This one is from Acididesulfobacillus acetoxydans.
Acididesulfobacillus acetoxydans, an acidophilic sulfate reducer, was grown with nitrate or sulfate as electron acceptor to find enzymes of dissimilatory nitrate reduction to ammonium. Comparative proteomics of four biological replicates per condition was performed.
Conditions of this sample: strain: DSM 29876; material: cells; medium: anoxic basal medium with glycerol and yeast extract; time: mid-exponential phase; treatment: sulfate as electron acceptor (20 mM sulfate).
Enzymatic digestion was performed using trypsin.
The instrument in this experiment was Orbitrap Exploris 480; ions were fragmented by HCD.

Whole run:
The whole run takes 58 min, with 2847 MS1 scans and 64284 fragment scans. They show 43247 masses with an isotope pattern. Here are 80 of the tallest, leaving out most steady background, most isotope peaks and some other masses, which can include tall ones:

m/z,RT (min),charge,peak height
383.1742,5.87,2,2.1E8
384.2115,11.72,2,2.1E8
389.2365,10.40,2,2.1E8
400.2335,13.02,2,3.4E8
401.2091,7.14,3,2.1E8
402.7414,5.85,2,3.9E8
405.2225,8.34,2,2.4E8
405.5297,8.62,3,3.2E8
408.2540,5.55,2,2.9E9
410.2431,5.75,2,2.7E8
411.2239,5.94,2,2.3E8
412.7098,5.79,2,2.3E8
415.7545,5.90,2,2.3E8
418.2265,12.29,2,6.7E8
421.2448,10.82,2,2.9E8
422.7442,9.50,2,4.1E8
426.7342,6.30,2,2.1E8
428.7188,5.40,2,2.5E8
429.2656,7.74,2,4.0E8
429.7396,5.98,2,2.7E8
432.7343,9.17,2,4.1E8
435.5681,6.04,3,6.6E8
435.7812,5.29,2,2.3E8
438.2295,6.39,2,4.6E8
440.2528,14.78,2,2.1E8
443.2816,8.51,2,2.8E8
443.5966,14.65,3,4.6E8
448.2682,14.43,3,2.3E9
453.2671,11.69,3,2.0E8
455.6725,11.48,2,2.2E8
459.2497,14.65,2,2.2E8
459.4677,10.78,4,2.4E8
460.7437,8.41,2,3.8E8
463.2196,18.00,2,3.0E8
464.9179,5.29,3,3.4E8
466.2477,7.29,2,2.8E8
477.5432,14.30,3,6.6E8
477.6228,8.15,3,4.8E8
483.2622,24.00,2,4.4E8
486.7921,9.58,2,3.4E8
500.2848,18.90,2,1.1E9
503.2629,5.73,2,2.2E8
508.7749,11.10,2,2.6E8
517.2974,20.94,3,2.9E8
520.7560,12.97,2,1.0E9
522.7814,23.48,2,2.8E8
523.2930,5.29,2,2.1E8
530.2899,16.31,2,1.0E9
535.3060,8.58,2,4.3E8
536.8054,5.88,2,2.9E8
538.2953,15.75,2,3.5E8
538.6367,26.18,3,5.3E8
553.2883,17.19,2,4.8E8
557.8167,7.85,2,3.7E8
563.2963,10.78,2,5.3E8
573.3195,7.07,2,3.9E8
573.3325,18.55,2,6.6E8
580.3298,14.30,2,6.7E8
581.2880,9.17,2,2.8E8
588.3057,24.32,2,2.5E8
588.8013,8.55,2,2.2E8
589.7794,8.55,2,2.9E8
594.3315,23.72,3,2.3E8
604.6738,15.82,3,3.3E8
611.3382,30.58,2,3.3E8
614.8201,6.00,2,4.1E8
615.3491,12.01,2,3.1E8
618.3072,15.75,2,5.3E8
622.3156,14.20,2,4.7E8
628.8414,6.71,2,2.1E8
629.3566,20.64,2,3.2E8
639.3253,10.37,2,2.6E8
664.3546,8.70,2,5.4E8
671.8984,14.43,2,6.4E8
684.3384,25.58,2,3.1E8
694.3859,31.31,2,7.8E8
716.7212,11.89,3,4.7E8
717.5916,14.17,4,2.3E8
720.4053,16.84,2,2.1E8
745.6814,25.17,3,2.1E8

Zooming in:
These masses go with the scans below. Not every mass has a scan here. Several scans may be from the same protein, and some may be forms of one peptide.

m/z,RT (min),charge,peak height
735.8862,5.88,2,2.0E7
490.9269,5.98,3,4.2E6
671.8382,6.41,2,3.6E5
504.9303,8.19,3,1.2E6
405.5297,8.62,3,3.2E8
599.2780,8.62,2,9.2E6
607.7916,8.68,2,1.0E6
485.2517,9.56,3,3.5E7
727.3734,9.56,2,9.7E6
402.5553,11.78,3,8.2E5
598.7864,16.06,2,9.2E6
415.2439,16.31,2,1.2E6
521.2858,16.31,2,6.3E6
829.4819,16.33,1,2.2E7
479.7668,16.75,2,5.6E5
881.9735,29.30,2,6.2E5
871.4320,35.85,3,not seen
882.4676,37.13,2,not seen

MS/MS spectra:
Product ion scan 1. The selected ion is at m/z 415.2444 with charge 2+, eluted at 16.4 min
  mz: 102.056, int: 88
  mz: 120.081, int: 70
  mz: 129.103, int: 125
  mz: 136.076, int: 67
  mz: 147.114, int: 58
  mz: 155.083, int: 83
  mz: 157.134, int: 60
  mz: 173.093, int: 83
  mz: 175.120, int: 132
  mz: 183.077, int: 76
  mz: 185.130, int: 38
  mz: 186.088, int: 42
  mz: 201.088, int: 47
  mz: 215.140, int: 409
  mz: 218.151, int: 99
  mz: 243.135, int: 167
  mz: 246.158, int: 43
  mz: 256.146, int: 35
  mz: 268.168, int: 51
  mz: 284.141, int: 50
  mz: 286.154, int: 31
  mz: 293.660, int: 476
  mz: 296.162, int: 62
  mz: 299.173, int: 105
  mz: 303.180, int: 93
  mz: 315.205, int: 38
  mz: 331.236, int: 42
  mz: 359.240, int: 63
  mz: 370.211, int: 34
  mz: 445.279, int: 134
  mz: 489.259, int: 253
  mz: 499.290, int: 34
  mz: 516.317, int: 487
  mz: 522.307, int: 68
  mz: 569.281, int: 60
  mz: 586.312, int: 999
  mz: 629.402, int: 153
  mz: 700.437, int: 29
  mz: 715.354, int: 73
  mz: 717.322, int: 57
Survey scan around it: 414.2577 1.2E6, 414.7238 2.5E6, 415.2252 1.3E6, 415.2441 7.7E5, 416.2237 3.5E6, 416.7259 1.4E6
Annotated peaks: 516.317 -> y5, 629.402 -> y6, 445.279 -> y4, 129.103 -> y1-H2O, 299.173 -> IAN internal, 218.151 -> y2, 102.056 -> a1, 173.093 -> a2, 183.077 -> b2-H2O, 296.162 -> b3-H2O, 147.114 -> y1, 201.088 -> b2, 331.236 -> y3, 315.205 -> y6^2, 499.290 -> y5-NH3, 370.211 -> AIAN internal, 700.437 -> y7
Best candidate: EAIANLAK (very strong)
Source protein: Adenylyl-sulfate reductase (DEACI_0465, A0A8S0XAH9)

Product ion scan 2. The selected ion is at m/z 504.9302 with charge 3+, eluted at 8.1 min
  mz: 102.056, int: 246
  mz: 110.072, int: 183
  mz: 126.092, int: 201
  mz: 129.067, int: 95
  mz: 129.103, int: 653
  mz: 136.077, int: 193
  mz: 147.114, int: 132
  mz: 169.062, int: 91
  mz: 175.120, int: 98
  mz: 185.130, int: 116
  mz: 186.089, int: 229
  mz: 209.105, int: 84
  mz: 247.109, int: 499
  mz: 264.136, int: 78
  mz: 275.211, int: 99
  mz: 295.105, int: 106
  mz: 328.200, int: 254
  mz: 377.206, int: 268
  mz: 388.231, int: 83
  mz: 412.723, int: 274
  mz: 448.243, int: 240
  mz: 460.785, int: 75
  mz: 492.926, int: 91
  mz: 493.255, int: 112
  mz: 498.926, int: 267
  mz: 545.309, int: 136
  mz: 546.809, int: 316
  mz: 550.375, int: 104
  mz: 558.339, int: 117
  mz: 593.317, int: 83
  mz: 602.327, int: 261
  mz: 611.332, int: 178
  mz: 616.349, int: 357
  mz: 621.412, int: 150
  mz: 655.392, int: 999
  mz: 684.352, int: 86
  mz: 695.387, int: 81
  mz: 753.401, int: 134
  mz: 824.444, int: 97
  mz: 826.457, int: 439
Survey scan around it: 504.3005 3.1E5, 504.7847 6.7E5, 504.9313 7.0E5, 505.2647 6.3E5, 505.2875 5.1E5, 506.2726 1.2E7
Annotated peaks: 129.103 -> y1-H2O, 546.809 -> y9^2, 498.926 -> precursor-H2O^3, 602.327 -> y10-H2O^2, 102.056 -> immonium E, 126.092 -> immonium K(ac)-NH3, 136.077 -> immonium Y, 611.332 -> y10^2, 621.412 -> y5, 147.114 -> y1, 550.375 -> y4, 275.211 -> y2, 684.352 -> y11-NH3^2, 264.136 -> a2, 460.785 -> y7^2
Best candidate: QYEGDEK(ac)AFKKK (very strong)
Source protein: Adenylyl-sulfate reductase (DEACI_0465, A0A8S0XAH9)
Probably mixed in: IAAHAADLAR/2 at m/z 504.79, with 175.120 -> y1, 185.130 -> b2, 545.309 -> y5, 616.349 -> y6, 753.401 -> y7, 824.444 -> y8

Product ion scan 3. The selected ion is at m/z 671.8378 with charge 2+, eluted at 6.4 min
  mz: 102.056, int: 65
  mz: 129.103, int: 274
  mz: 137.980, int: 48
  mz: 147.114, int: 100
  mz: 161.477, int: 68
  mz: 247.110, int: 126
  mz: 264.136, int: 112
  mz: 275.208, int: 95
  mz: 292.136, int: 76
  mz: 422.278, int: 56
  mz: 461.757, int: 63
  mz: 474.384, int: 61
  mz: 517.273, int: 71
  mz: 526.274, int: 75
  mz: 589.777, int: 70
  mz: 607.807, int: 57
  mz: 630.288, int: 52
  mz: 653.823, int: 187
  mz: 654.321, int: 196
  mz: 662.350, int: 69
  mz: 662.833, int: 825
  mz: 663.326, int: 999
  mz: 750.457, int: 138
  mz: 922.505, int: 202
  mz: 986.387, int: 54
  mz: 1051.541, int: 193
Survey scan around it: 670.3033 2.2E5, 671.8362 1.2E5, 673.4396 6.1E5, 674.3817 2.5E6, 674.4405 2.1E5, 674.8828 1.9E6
Relative to scan 2, this peptide measures about 170.11 Da lighter. Recurring here: scan 2's y1 and y2. Shifted by that mass, divided by the ion's charge: that scan's y9^2 to 461.757 (y8^2 here), y10^2 to 526.274 (y9^2 here).
Annotated peaks: 663.326 -> precursor-NH3^2, 662.833 -> precursor-H2O^2, 129.103 -> y1-H2O, 922.505 -> y8, 1051.541 -> y9, 750.457 -> y6, 264.136 -> a2, 147.114 -> y1, 275.208 -> y2, 292.136 -> b2, 526.274 -> y9^2, 517.273 -> y9-H2O^2, 589.777 -> b10-H2O^2, 102.056 -> immonium E, 461.757 -> y8^2, 607.807 -> y10^2, 422.278 -> y3
Best candidate: QYEGDEKAFKK (very strong)
Source protein: Adenylyl-sulfate reductase (DEACI_0465, A0A8S0XAH9)

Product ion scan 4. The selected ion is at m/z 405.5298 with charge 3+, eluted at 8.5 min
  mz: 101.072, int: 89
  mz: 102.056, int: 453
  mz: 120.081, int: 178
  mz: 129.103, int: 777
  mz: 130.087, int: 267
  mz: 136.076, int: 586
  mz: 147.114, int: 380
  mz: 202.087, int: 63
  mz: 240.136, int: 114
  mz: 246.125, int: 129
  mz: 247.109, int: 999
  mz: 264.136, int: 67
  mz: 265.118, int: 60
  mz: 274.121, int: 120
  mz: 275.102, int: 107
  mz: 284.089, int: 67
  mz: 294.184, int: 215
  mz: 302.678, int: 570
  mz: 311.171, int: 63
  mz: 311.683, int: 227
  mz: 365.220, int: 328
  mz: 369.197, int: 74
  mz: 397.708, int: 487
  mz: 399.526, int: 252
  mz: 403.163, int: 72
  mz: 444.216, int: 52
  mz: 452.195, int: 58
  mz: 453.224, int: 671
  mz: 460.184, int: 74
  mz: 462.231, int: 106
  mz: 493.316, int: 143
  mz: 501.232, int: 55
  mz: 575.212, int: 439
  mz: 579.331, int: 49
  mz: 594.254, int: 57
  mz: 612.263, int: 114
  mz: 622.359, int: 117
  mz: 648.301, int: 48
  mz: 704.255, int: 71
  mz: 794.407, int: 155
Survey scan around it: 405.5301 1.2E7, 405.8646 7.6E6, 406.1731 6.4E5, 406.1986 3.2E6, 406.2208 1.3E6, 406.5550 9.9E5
Against scan 3, this peptide measures about 128.09 Da lighter. The peaks in common include that scan's y1. Shifted by that mass, divided by the ion's charge: scan 3's y3 to 294.184 (y2 here), y6 to 622.359 (y5 here), y8 to 794.407 (y7 here), y8^2 to 397.708 (y7^2 here), y9^2 to 462.231 (y8^2 here).
Annotated peaks: 129.103 -> y1-H2O, 453.224 -> y8-H2O^2, 136.076 -> immonium Y, 302.678 -> y5-H2O^2, 397.708 -> y7^2, 102.056 -> immonium E, 575.212 -> b5-H2O, 147.114 -> y1, 365.220 -> y3, 130.087 -> y1-NH3, 399.526 -> precursor-H2O^3, 311.683 -> y5^2, 294.184 -> y2, 120.081 -> immonium F, 794.407 -> y7, 493.316 -> y4, 274.121 -> b2-H2O, 622.359 -> y5, 275.102 -> b2-NH3, 462.231 -> y8^2, 101.072 -> a1, 460.184 -> b4-H2O, 369.197 -> y6^2, 403.163 -> b3-H2O, 704.255 -> b6-H2O, 264.136 -> a2, 452.195 -> b8-H2O^2
Best candidate: QYEGDEKAFK (very strong)
Source protein: Adenylyl-sulfate reductase (DEACI_0465, A0A8S0XAH9)

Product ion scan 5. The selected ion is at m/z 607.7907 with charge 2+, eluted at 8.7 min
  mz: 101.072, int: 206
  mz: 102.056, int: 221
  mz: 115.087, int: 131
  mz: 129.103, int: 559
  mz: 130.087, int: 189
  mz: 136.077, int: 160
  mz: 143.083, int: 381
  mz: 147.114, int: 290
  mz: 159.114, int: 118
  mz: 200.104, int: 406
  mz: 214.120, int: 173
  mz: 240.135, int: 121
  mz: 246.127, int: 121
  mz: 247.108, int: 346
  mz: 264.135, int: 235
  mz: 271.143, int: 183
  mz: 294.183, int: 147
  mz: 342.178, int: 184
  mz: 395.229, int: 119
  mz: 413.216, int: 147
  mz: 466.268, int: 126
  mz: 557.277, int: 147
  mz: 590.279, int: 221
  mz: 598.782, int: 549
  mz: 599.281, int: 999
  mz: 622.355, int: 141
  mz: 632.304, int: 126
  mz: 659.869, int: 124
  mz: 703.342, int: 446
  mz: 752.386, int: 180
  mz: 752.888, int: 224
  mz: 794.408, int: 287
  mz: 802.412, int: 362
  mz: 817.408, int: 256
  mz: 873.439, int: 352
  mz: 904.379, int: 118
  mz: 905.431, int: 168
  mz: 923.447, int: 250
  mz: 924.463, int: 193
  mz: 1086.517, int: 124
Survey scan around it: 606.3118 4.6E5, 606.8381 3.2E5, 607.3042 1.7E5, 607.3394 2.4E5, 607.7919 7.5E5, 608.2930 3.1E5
Same neutral mass as scan 4, in a different charge state and at about the same time. Shared peaks include scan 4's y1, y2, y5 and y7.
Annotated peaks: 599.281 -> precursor-NH3^2, 129.103 -> y1-H2O, 598.782 -> precursor-H2O^2, 147.114 -> y1, 794.408 -> y7, 923.447 -> y8, 264.135 -> a2, 102.056 -> immonium E, 101.072 -> a1, 130.087 -> y1-NH3, 905.431 -> y8-H2O, 136.077 -> immonium Y, 294.183 -> y2, 622.355 -> y5, 1086.517 -> y9, 904.379 -> b8-NH3
Best candidate: QYEGDEKAFK (very strong)
Source protein: Adenylyl-sulfate reductase (DEACI_0465, A0A8S0XAH9)

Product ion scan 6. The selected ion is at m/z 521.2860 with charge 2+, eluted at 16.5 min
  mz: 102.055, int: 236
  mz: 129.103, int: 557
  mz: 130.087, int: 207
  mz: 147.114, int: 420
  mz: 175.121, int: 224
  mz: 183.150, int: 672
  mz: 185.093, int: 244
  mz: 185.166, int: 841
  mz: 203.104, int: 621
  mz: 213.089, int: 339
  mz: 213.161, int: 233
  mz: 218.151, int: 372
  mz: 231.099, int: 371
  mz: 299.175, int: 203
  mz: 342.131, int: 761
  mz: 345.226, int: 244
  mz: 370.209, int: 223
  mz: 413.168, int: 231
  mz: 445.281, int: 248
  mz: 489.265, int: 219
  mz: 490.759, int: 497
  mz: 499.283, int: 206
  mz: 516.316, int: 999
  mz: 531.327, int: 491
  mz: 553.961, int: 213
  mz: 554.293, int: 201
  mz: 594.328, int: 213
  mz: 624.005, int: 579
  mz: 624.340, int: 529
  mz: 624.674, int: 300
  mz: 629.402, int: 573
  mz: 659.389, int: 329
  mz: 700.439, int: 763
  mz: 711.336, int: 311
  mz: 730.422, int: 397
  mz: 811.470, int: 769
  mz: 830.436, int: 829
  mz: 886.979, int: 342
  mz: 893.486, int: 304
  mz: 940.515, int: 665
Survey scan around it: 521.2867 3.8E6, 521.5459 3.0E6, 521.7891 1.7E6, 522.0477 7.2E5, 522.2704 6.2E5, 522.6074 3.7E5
Compared with scan 1, the neutral mass is about 212.08 Da heavier. The two peak together, so the shorter may have broken off the longer in the ion source. Recurring here: scan 1's y1, y2, y4, y5, y6 and y7. Moved by the same mass: scan 1's b2 to 413.168 (b4 here).
Annotated peaks: 516.316 -> y5, 811.470 -> y8, 700.439 -> y7, 342.131 -> b3, 940.515 -> y9, 203.104 -> a2, 629.402 -> y6, 129.103 -> y1-H2O, 147.114 -> y1, 218.151 -> y2, 231.099 -> b2, 213.089 -> b2-H2O, 711.336 -> b7, 445.281 -> y4, 102.055 -> immonium E, 413.168 -> b4, 370.209 -> AIAN internal, 130.087 -> y1-NH3, 299.175 -> IAN internal
Best candidate: TEE(-h2o)AIANLAK (strong)
Source protein: Adenylyl-sulfate reductase (DEACI_0465, A0A8S0XAH9)

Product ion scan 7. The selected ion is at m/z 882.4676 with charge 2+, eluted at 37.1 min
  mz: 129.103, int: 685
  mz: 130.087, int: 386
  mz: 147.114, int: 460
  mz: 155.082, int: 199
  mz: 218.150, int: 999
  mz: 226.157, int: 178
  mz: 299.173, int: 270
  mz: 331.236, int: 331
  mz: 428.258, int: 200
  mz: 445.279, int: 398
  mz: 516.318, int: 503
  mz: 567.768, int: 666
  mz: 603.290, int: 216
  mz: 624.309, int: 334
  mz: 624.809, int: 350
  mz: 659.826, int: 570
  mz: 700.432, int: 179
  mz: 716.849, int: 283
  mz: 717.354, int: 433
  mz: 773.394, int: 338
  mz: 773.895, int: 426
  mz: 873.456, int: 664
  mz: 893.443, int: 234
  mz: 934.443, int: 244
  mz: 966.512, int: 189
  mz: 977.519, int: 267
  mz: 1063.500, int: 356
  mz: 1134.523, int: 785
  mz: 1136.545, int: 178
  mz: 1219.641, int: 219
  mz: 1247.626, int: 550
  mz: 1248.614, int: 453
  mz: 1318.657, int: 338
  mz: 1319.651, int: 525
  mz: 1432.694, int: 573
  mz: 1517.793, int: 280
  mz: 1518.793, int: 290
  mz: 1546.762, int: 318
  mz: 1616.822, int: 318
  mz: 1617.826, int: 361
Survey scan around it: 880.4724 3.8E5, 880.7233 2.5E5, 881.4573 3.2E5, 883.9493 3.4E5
Annotated peaks: 218.150 -> y2, 1134.523 -> b10, 129.103 -> y1-H2O, 567.768 -> b10^2, 873.456 -> precursor-NH3^2, 1432.694 -> b13, 659.826 -> b12^2, 1247.626 -> b11, 1319.651 -> b12 M+1, 516.318 -> y5, 147.114 -> y1, 717.354 -> b13^2 M+1, 773.895 -> b14^2 M+1, 445.279 -> y4, 130.087 -> y1-NH3, 1617.826 -> b15 M+1, 1063.500 -> b9, 624.809 -> b11^2 M+1, 773.394 -> b14^2, 1318.657 -> b12, 624.309 -> b11^2, 331.236 -> y3, 1616.822 -> b15, 716.849 -> b13^2, 299.173 -> IAN internal, 934.443 -> b8, 428.258 -> y4-NH3, 155.082 -> b2, 700.432 -> y7, 226.157 -> a3
Best candidate: GPVYMRTEEAIANLAK via the M+1 peak (very strong)
Source protein: Adenylyl-sulfate reductase (DEACI_0465, A0A8S0XAH9)

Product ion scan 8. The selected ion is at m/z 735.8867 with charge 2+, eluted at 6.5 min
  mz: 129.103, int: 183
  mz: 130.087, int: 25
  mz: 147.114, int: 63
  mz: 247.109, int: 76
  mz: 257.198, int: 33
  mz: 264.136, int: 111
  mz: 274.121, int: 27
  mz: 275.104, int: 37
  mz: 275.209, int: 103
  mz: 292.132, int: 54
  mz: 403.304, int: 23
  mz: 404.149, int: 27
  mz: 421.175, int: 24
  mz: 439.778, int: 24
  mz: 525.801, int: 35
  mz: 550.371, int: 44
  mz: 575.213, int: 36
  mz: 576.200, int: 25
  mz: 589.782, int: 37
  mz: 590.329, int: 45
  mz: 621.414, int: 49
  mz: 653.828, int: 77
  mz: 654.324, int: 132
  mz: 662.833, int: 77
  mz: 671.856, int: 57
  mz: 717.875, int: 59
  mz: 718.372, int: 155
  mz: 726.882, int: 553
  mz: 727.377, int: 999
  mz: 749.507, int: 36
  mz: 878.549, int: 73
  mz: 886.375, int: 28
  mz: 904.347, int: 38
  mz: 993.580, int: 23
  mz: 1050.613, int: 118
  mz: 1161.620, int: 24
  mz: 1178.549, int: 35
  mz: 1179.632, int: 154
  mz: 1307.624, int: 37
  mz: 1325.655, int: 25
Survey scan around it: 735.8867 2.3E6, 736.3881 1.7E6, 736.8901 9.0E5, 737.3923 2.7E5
Against scan 2, this peptide measures about 42.01 Da lighter. Shared peaks include scan 2's y1, y2, y4 and y5. Shifted by that mass, divided by the ion's charge: that scan's y7^2 to 439.778, y9^2 to 525.801, y10^2 to 590.329.
Annotated peaks: 727.377 -> precursor-NH3^2, 726.882 -> precursor-H2O^2, 129.103 -> y1-H2O, 1179.632 -> y10, 654.324 -> b11-NH3^2, 1050.613 -> y9, 264.136 -> a2, 275.209 -> y2, 662.833 -> b11^2, 653.828 -> b11-H2O^2, 878.549 -> y7, 147.114 -> y1, 671.856 -> y11^2, 292.132 -> b2, 621.414 -> y5, 590.329 -> y10^2, 550.371 -> y4, 275.104 -> b2-NH3, 1307.624 -> b11-NH3, 589.782 -> b10-H2O^2, 575.213 -> b5-H2O, 749.507 -> y6, 1178.549 -> b10-H2O, 525.801 -> y9^2, 257.198 -> y2-H2O, 274.121 -> b2-H2O, 404.149 -> b3-NH3, 576.200 -> b5-NH3, 130.087 -> y1-NH3, 421.175 -> b3, 439.778 -> y7^2, 1161.620 -> y10-H2O, 403.304 -> y3, 993.580 -> y8
Best candidate: QYEGDEKAFKKK (very strong)
Source protein: Adenylyl-sulfate reductase (DEACI_0465, A0A8S0XAH9)

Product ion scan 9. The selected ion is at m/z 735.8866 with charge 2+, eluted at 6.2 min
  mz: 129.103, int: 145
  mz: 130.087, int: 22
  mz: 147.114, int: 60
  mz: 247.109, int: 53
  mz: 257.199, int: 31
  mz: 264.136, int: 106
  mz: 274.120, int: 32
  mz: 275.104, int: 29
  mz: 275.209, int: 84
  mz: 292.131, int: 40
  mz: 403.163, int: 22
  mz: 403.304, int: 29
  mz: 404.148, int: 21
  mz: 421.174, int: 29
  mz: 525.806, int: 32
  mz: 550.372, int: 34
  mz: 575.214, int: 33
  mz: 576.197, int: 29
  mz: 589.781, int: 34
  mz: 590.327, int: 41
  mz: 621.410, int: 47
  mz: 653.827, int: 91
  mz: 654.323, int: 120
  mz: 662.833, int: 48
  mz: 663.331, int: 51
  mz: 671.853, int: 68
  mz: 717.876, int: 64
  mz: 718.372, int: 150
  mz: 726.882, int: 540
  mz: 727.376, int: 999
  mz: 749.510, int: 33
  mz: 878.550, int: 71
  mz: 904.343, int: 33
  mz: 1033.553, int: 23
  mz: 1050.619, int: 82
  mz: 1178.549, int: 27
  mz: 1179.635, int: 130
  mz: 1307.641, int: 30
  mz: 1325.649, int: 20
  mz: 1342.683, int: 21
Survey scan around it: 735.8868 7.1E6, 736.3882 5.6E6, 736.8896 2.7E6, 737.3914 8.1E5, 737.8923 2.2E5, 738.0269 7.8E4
Same precursor as scan 8 and at about the same time. Shared peaks include scan 8's y4, y5, y6, y7, y9^2, y10, y10^2 and y11^2.
Annotated peaks: 727.376 -> precursor-NH3^2, 726.882 -> precursor-H2O^2, 129.103 -> y1-H2O, 1179.635 -> y10, 654.323 -> b11-NH3^2, 264.136 -> a2, 653.827 -> b11-H2O^2, 275.209 -> y2, 878.550 -> y7, 671.853 -> y11^2, 147.114 -> y1, 663.331 -> b11^2 M+1, 662.833 -> b11^2, 621.410 -> y5, 590.327 -> y10^2, 292.131 -> b2, 589.781 -> b10-H2O^2, 550.372 -> y4, 575.214 -> b5-H2O, 749.510 -> y6, 274.120 -> b2-H2O, 525.806 -> y9^2, 257.199 -> y2-H2O, 1307.641 -> b11-NH3, 275.104 -> b2-NH3, 421.174 -> b3, 403.304 -> y3, 576.197 -> b5-NH3, 1178.549 -> b10-H2O, 130.087 -> y1-NH3, 403.163 -> b3-H2O, 404.148 -> b3-NH3
Best candidate: QYEGDEKAFKKK (very strong)
Source protein: Adenylyl-sulfate reductase (DEACI_0465, A0A8S0XAH9)

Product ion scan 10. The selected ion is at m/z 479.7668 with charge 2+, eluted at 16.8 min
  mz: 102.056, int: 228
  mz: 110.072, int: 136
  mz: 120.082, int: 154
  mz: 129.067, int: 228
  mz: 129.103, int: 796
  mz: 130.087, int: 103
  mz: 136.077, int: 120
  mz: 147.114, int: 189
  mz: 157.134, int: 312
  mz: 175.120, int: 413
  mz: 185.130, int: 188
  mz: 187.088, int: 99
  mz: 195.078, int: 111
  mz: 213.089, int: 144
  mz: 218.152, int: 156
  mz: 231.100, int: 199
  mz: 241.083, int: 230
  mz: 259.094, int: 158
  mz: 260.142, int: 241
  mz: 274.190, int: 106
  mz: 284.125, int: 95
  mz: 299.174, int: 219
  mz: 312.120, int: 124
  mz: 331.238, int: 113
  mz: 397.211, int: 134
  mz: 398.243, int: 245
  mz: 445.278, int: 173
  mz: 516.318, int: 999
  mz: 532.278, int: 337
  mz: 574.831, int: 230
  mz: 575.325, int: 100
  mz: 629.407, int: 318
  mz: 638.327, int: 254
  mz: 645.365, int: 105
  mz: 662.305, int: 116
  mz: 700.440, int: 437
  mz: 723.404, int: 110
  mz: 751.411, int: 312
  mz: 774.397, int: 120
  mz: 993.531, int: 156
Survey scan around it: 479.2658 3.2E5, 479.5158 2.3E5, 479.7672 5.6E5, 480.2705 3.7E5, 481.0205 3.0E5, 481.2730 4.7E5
Compared with scan 1, the neutral mass is about 129.04 Da heavier. Recurring here: scan 1's y1, y2, y3, y4, y5, y6 and y7.
Annotated peaks: 516.318 -> y5, 129.103 -> y1-H2O, 700.440 -> y7, 629.407 -> y6, 241.083 -> b2-H2O, 102.056 -> a1, 299.174 -> IAN internal, 231.100 -> a2, 147.114 -> y1, 445.278 -> y4, 259.094 -> b2, 218.152 -> y2, 312.120 -> b3-H2O, 331.238 -> y3, 130.087 -> y1-NH3
Best candidate: EEAIANLAK (very strong)
Source protein: Adenylyl-sulfate reductase (DEACI_0465, A0A8S0XAH9)

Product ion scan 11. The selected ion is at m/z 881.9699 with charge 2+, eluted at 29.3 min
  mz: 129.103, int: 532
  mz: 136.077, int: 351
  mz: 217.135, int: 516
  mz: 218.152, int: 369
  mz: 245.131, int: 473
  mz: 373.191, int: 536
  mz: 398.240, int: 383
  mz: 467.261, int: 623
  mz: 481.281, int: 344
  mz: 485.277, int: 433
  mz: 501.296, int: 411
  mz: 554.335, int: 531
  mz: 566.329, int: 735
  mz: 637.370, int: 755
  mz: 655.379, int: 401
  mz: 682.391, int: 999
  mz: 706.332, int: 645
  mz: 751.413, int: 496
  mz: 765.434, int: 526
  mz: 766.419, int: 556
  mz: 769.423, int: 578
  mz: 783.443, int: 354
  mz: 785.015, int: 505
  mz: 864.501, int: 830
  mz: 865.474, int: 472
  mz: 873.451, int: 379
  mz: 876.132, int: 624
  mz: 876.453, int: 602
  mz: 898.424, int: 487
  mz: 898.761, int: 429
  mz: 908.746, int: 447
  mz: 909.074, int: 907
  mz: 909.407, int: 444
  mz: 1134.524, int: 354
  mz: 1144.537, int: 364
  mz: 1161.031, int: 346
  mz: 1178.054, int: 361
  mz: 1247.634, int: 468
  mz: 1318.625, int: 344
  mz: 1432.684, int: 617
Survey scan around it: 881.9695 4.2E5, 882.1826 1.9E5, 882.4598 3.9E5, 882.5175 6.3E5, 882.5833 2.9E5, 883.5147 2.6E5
Against scan 6, this peptide measures about 721.37 Da heavier. The peaks in common include that scan's y2. Shifted by that mass: scan 6's b4 to 1134.524 (b10 here), b7 to 1432.684 (b13 here).
Annotated peaks: 1432.684 -> b13, 129.103 -> y1-H2O, 873.451 -> precursor-NH3^2, 218.152 -> y2, 1134.524 -> b10, 136.077 -> immonium Y, 1318.625 -> b12
Best candidate: GPVYMRTEEAIANLAK (strong)
Source protein: Adenylyl-sulfate reductase (DEACI_0465, A0A8S0XAH9)

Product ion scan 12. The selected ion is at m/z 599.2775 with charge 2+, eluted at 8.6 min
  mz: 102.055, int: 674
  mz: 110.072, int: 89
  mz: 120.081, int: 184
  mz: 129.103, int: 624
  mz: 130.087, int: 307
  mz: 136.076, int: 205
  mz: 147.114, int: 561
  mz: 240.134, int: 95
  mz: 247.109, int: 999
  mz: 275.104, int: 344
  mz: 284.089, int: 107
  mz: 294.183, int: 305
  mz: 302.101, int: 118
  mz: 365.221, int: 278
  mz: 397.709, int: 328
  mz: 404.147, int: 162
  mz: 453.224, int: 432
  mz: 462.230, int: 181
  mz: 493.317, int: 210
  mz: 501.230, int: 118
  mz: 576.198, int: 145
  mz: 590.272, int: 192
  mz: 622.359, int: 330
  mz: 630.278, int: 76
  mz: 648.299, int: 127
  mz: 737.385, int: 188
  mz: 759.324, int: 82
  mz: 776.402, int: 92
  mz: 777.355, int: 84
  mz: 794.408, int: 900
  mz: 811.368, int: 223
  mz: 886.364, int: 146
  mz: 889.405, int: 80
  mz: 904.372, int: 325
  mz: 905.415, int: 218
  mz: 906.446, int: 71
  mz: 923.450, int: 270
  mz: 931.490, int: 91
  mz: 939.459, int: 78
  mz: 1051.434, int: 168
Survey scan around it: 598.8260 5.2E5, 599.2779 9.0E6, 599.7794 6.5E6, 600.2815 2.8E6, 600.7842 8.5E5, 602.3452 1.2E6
Against scan 5, this peptide measures about 17.03 Da lighter. The peaks in common include scan 5's y1, y2, y5, y7 and y8.
Annotated peaks: 247.109 -> a2, 794.408 -> y7, 102.055 -> immonium E, 129.103 -> y1-H2O, 147.114 -> y1, 453.224 -> y8-H2O^2, 275.104 -> b2, 622.359 -> y5, 397.709 -> y7^2, 904.372 -> b8, 130.087 -> y1-NH3, 294.183 -> y2, 365.221 -> y3, 923.450 -> y8, 493.317 -> y4, 136.076 -> immonium Y, 590.272 -> precursor-H2O^2, 737.385 -> y6, 120.081 -> immonium F, 462.230 -> y8^2, 1051.434 -> b9, 404.147 -> b3, 886.364 -> b8-H2O, 576.198 -> b5, 302.101 -> EGD internal, 284.089 -> EGD-H2O internal, 776.402 -> y7-H2O
Best candidate: (pyro)-QYEGDEKAFK (very strong)
Source protein: Adenylyl-sulfate reductase (DEACI_0465, A0A8S0XAH9)

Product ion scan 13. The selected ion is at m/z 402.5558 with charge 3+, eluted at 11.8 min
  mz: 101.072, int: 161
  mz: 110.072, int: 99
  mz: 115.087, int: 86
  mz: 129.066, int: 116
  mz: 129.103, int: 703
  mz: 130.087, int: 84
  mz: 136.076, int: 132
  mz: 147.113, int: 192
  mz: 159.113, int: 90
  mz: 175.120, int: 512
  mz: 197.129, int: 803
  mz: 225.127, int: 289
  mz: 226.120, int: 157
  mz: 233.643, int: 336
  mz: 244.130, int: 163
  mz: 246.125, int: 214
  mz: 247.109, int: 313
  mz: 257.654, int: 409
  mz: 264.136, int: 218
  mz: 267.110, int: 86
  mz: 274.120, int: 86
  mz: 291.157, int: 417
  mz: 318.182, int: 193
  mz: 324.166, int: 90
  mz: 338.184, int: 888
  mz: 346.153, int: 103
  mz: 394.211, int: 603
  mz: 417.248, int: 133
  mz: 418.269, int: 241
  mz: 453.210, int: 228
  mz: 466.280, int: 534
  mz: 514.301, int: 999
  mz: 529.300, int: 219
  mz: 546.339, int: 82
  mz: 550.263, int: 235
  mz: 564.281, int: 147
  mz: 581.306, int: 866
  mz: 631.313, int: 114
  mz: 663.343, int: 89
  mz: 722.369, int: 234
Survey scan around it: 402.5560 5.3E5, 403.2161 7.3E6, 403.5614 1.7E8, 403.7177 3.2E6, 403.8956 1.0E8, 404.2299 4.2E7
Annotated peaks: 338.184 -> b4-H2O, 466.280 -> b5-H2O, 175.120 -> y1, 233.643 -> b5-H2O^2, 722.369 -> y6, 136.076 -> immonium Y
Best candidate: LNAGKGPVYMR (very weak)
Source protein: Adenylyl-sulfate reductase (DEACI_0465, A0A8S0XAH9), if the peptide is right

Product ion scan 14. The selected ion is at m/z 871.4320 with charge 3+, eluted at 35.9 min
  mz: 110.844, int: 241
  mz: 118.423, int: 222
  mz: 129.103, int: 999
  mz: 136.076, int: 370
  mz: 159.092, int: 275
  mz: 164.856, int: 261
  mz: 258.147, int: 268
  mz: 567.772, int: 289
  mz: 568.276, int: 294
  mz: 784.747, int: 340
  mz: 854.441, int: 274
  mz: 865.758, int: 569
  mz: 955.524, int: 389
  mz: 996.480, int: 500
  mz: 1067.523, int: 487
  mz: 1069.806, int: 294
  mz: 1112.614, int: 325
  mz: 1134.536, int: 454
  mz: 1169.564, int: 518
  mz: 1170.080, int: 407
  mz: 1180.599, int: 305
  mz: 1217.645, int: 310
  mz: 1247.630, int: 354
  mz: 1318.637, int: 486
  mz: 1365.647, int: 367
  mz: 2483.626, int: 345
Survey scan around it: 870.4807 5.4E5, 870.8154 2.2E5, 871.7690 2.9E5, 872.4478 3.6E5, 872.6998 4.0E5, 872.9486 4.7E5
Compared with scan 11, the neutral mass is about 849.35 Da heavier. The peaks in common include scan 11's b10 and b12. Shifted by that mass: that scan's y2 to 1067.523 (y9 here).
Annotated peaks: 129.103 -> y1-H2O, 865.758 -> precursor-NH3^3, 996.480 -> y8, 1067.523 -> y9, 1318.637 -> b12, 1134.536 -> b10, 136.076 -> immonium Y, 1365.647 -> y12, 1247.630 -> b11, 1180.599 -> y10, 568.276 -> b10^2 M+1, 567.772 -> b10^2, 258.147 -> y2-H2O
Best candidate: GPVYMRTEEAIANLAKQYEGDEK (weak)
Source protein: Adenylyl-sulfate reductase (DEACI_0465, A0A8S0XAH9), if the peptide is right

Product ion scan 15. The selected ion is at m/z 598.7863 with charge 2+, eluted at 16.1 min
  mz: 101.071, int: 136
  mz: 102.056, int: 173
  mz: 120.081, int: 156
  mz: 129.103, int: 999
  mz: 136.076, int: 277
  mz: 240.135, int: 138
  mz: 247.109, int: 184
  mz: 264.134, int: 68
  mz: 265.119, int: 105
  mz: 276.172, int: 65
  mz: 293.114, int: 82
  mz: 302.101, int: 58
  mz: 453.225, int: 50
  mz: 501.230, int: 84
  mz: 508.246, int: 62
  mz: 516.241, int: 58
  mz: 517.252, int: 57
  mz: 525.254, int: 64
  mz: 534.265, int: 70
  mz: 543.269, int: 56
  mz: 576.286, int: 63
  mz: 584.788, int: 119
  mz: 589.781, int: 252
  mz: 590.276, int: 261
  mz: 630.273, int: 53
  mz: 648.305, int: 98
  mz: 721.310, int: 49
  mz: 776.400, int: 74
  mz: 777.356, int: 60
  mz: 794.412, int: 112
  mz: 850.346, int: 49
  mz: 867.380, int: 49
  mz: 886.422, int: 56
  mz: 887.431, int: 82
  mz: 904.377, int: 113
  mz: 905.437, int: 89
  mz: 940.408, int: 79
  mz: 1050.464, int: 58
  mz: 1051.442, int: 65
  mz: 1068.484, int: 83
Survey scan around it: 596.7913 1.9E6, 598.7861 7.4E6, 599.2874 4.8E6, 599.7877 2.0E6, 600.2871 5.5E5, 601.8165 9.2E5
Annotated peaks: none
Best candidate: no confident match

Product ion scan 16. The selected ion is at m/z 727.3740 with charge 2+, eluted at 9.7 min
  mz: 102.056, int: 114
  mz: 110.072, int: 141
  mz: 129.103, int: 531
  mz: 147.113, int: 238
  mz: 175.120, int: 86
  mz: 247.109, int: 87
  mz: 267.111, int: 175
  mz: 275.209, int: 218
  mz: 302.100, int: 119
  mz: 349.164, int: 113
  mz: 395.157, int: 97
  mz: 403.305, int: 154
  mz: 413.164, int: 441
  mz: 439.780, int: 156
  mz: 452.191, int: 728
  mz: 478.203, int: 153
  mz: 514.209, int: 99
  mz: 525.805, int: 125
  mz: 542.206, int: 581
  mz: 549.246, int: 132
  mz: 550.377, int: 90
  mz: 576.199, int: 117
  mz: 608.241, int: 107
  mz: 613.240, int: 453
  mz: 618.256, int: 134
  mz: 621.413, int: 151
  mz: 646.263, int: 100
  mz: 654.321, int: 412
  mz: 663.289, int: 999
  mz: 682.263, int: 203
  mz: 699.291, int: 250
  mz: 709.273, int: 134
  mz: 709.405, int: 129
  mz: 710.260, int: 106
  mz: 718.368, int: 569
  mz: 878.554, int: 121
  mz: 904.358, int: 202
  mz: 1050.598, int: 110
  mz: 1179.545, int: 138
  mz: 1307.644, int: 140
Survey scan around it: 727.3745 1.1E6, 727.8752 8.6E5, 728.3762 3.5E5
Compared with scan 9, this peptide measures about 17.03 Da lighter. Shared peaks include scan 9's y1, y2, y3, y4, y5, y7 and y9^2. Moved by the same mass, divided by the ion's charge: that scan's b11^2 to 654.321.
Annotated peaks: 718.368 -> precursor-H2O^2, 129.103 -> y1-H2O, 654.321 -> b11^2, 147.113 -> y1, 275.209 -> y2, 439.780 -> y7^2, 403.305 -> y3, 621.413 -> y5, 1307.644 -> b11, 1179.545 -> b10, 525.805 -> y9^2, 878.554 -> y7, 302.100 -> EGD internal, 576.199 -> b5, 102.056 -> immonium E, 1050.598 -> y9, 550.377 -> y4, 247.109 -> a2
Best candidate: (pyro)-QYEGDEKAFKKK (very strong)
Source protein: Adenylyl-sulfate reductase (DEACI_0465, A0A8S0XAH9)

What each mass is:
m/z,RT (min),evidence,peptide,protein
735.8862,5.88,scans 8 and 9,QYEGDEKAFKKK,Adenylyl-sulfate reductase (A0A8S0XAH9)
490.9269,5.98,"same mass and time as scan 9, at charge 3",QYEGDEKAFKKK,Adenylyl-sulfate reductase (A0A8S0XAH9)
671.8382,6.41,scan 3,QYEGDEKAFKK,Adenylyl-sulfate reductase (A0A8S0XAH9)
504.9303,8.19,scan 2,QYEGDEK(ac)AFKKK,Adenylyl-sulfate reductase (A0A8S0XAH9)
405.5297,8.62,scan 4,QYEGDEKAFK,Adenylyl-sulfate reductase (A0A8S0XAH9)
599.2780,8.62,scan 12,(pyro)-QYEGDEKAFK,Adenylyl-sulfate reductase (A0A8S0XAH9)
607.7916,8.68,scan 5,QYEGDEKAFK,Adenylyl-sulfate reductase (A0A8S0XAH9)
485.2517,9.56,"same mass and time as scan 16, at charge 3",(pyro)-QYEGDEKAFKKK,Adenylyl-sulfate reductase (A0A8S0XAH9)
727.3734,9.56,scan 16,(pyro)-QYEGDEKAFKKK,Adenylyl-sulfate reductase (A0A8S0XAH9)
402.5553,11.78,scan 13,LNAGKGPVYMR (only a guess),"Adenylyl-sulfate reductase (A0A8S0XAH9), if the peptide is right"
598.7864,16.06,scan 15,not assigned,-
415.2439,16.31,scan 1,EAIANLAK,Adenylyl-sulfate reductase (A0A8S0XAH9)
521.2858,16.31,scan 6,TEE(-h2o)AIANLAK,Adenylyl-sulfate reductase (A0A8S0XAH9)
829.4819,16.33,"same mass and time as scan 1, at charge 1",EAIANLAK,Adenylyl-sulfate reductase (A0A8S0XAH9)
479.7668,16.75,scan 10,EEAIANLAK,Adenylyl-sulfate reductase (A0A8S0XAH9)
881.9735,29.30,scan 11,GPVYMRTEEAIANLAK,Adenylyl-sulfate reductase (A0A8S0XAH9)
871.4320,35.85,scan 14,GPVYMRTEEAIANLAKQYEGDEK (uncertain),"Adenylyl-sulfate reductase (A0A8S0XAH9), if the peptide is right"
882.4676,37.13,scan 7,GPVYMRTEEAIANLAK via the M+1 peak,Adenylyl-sulfate reductase (A0A8S0XAH9)

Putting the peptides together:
- Scans 1, 2, 3, 4, 5, 6, 7, 8, 9, 10, 11, 12 and 16: 7 peptides of Adenylyl-sulfate reductase (DEACI_0465, A0A8S0XAH9). These scans cover residues 313-340 of its 629 residues. Scans 13 and 14 may belong here too.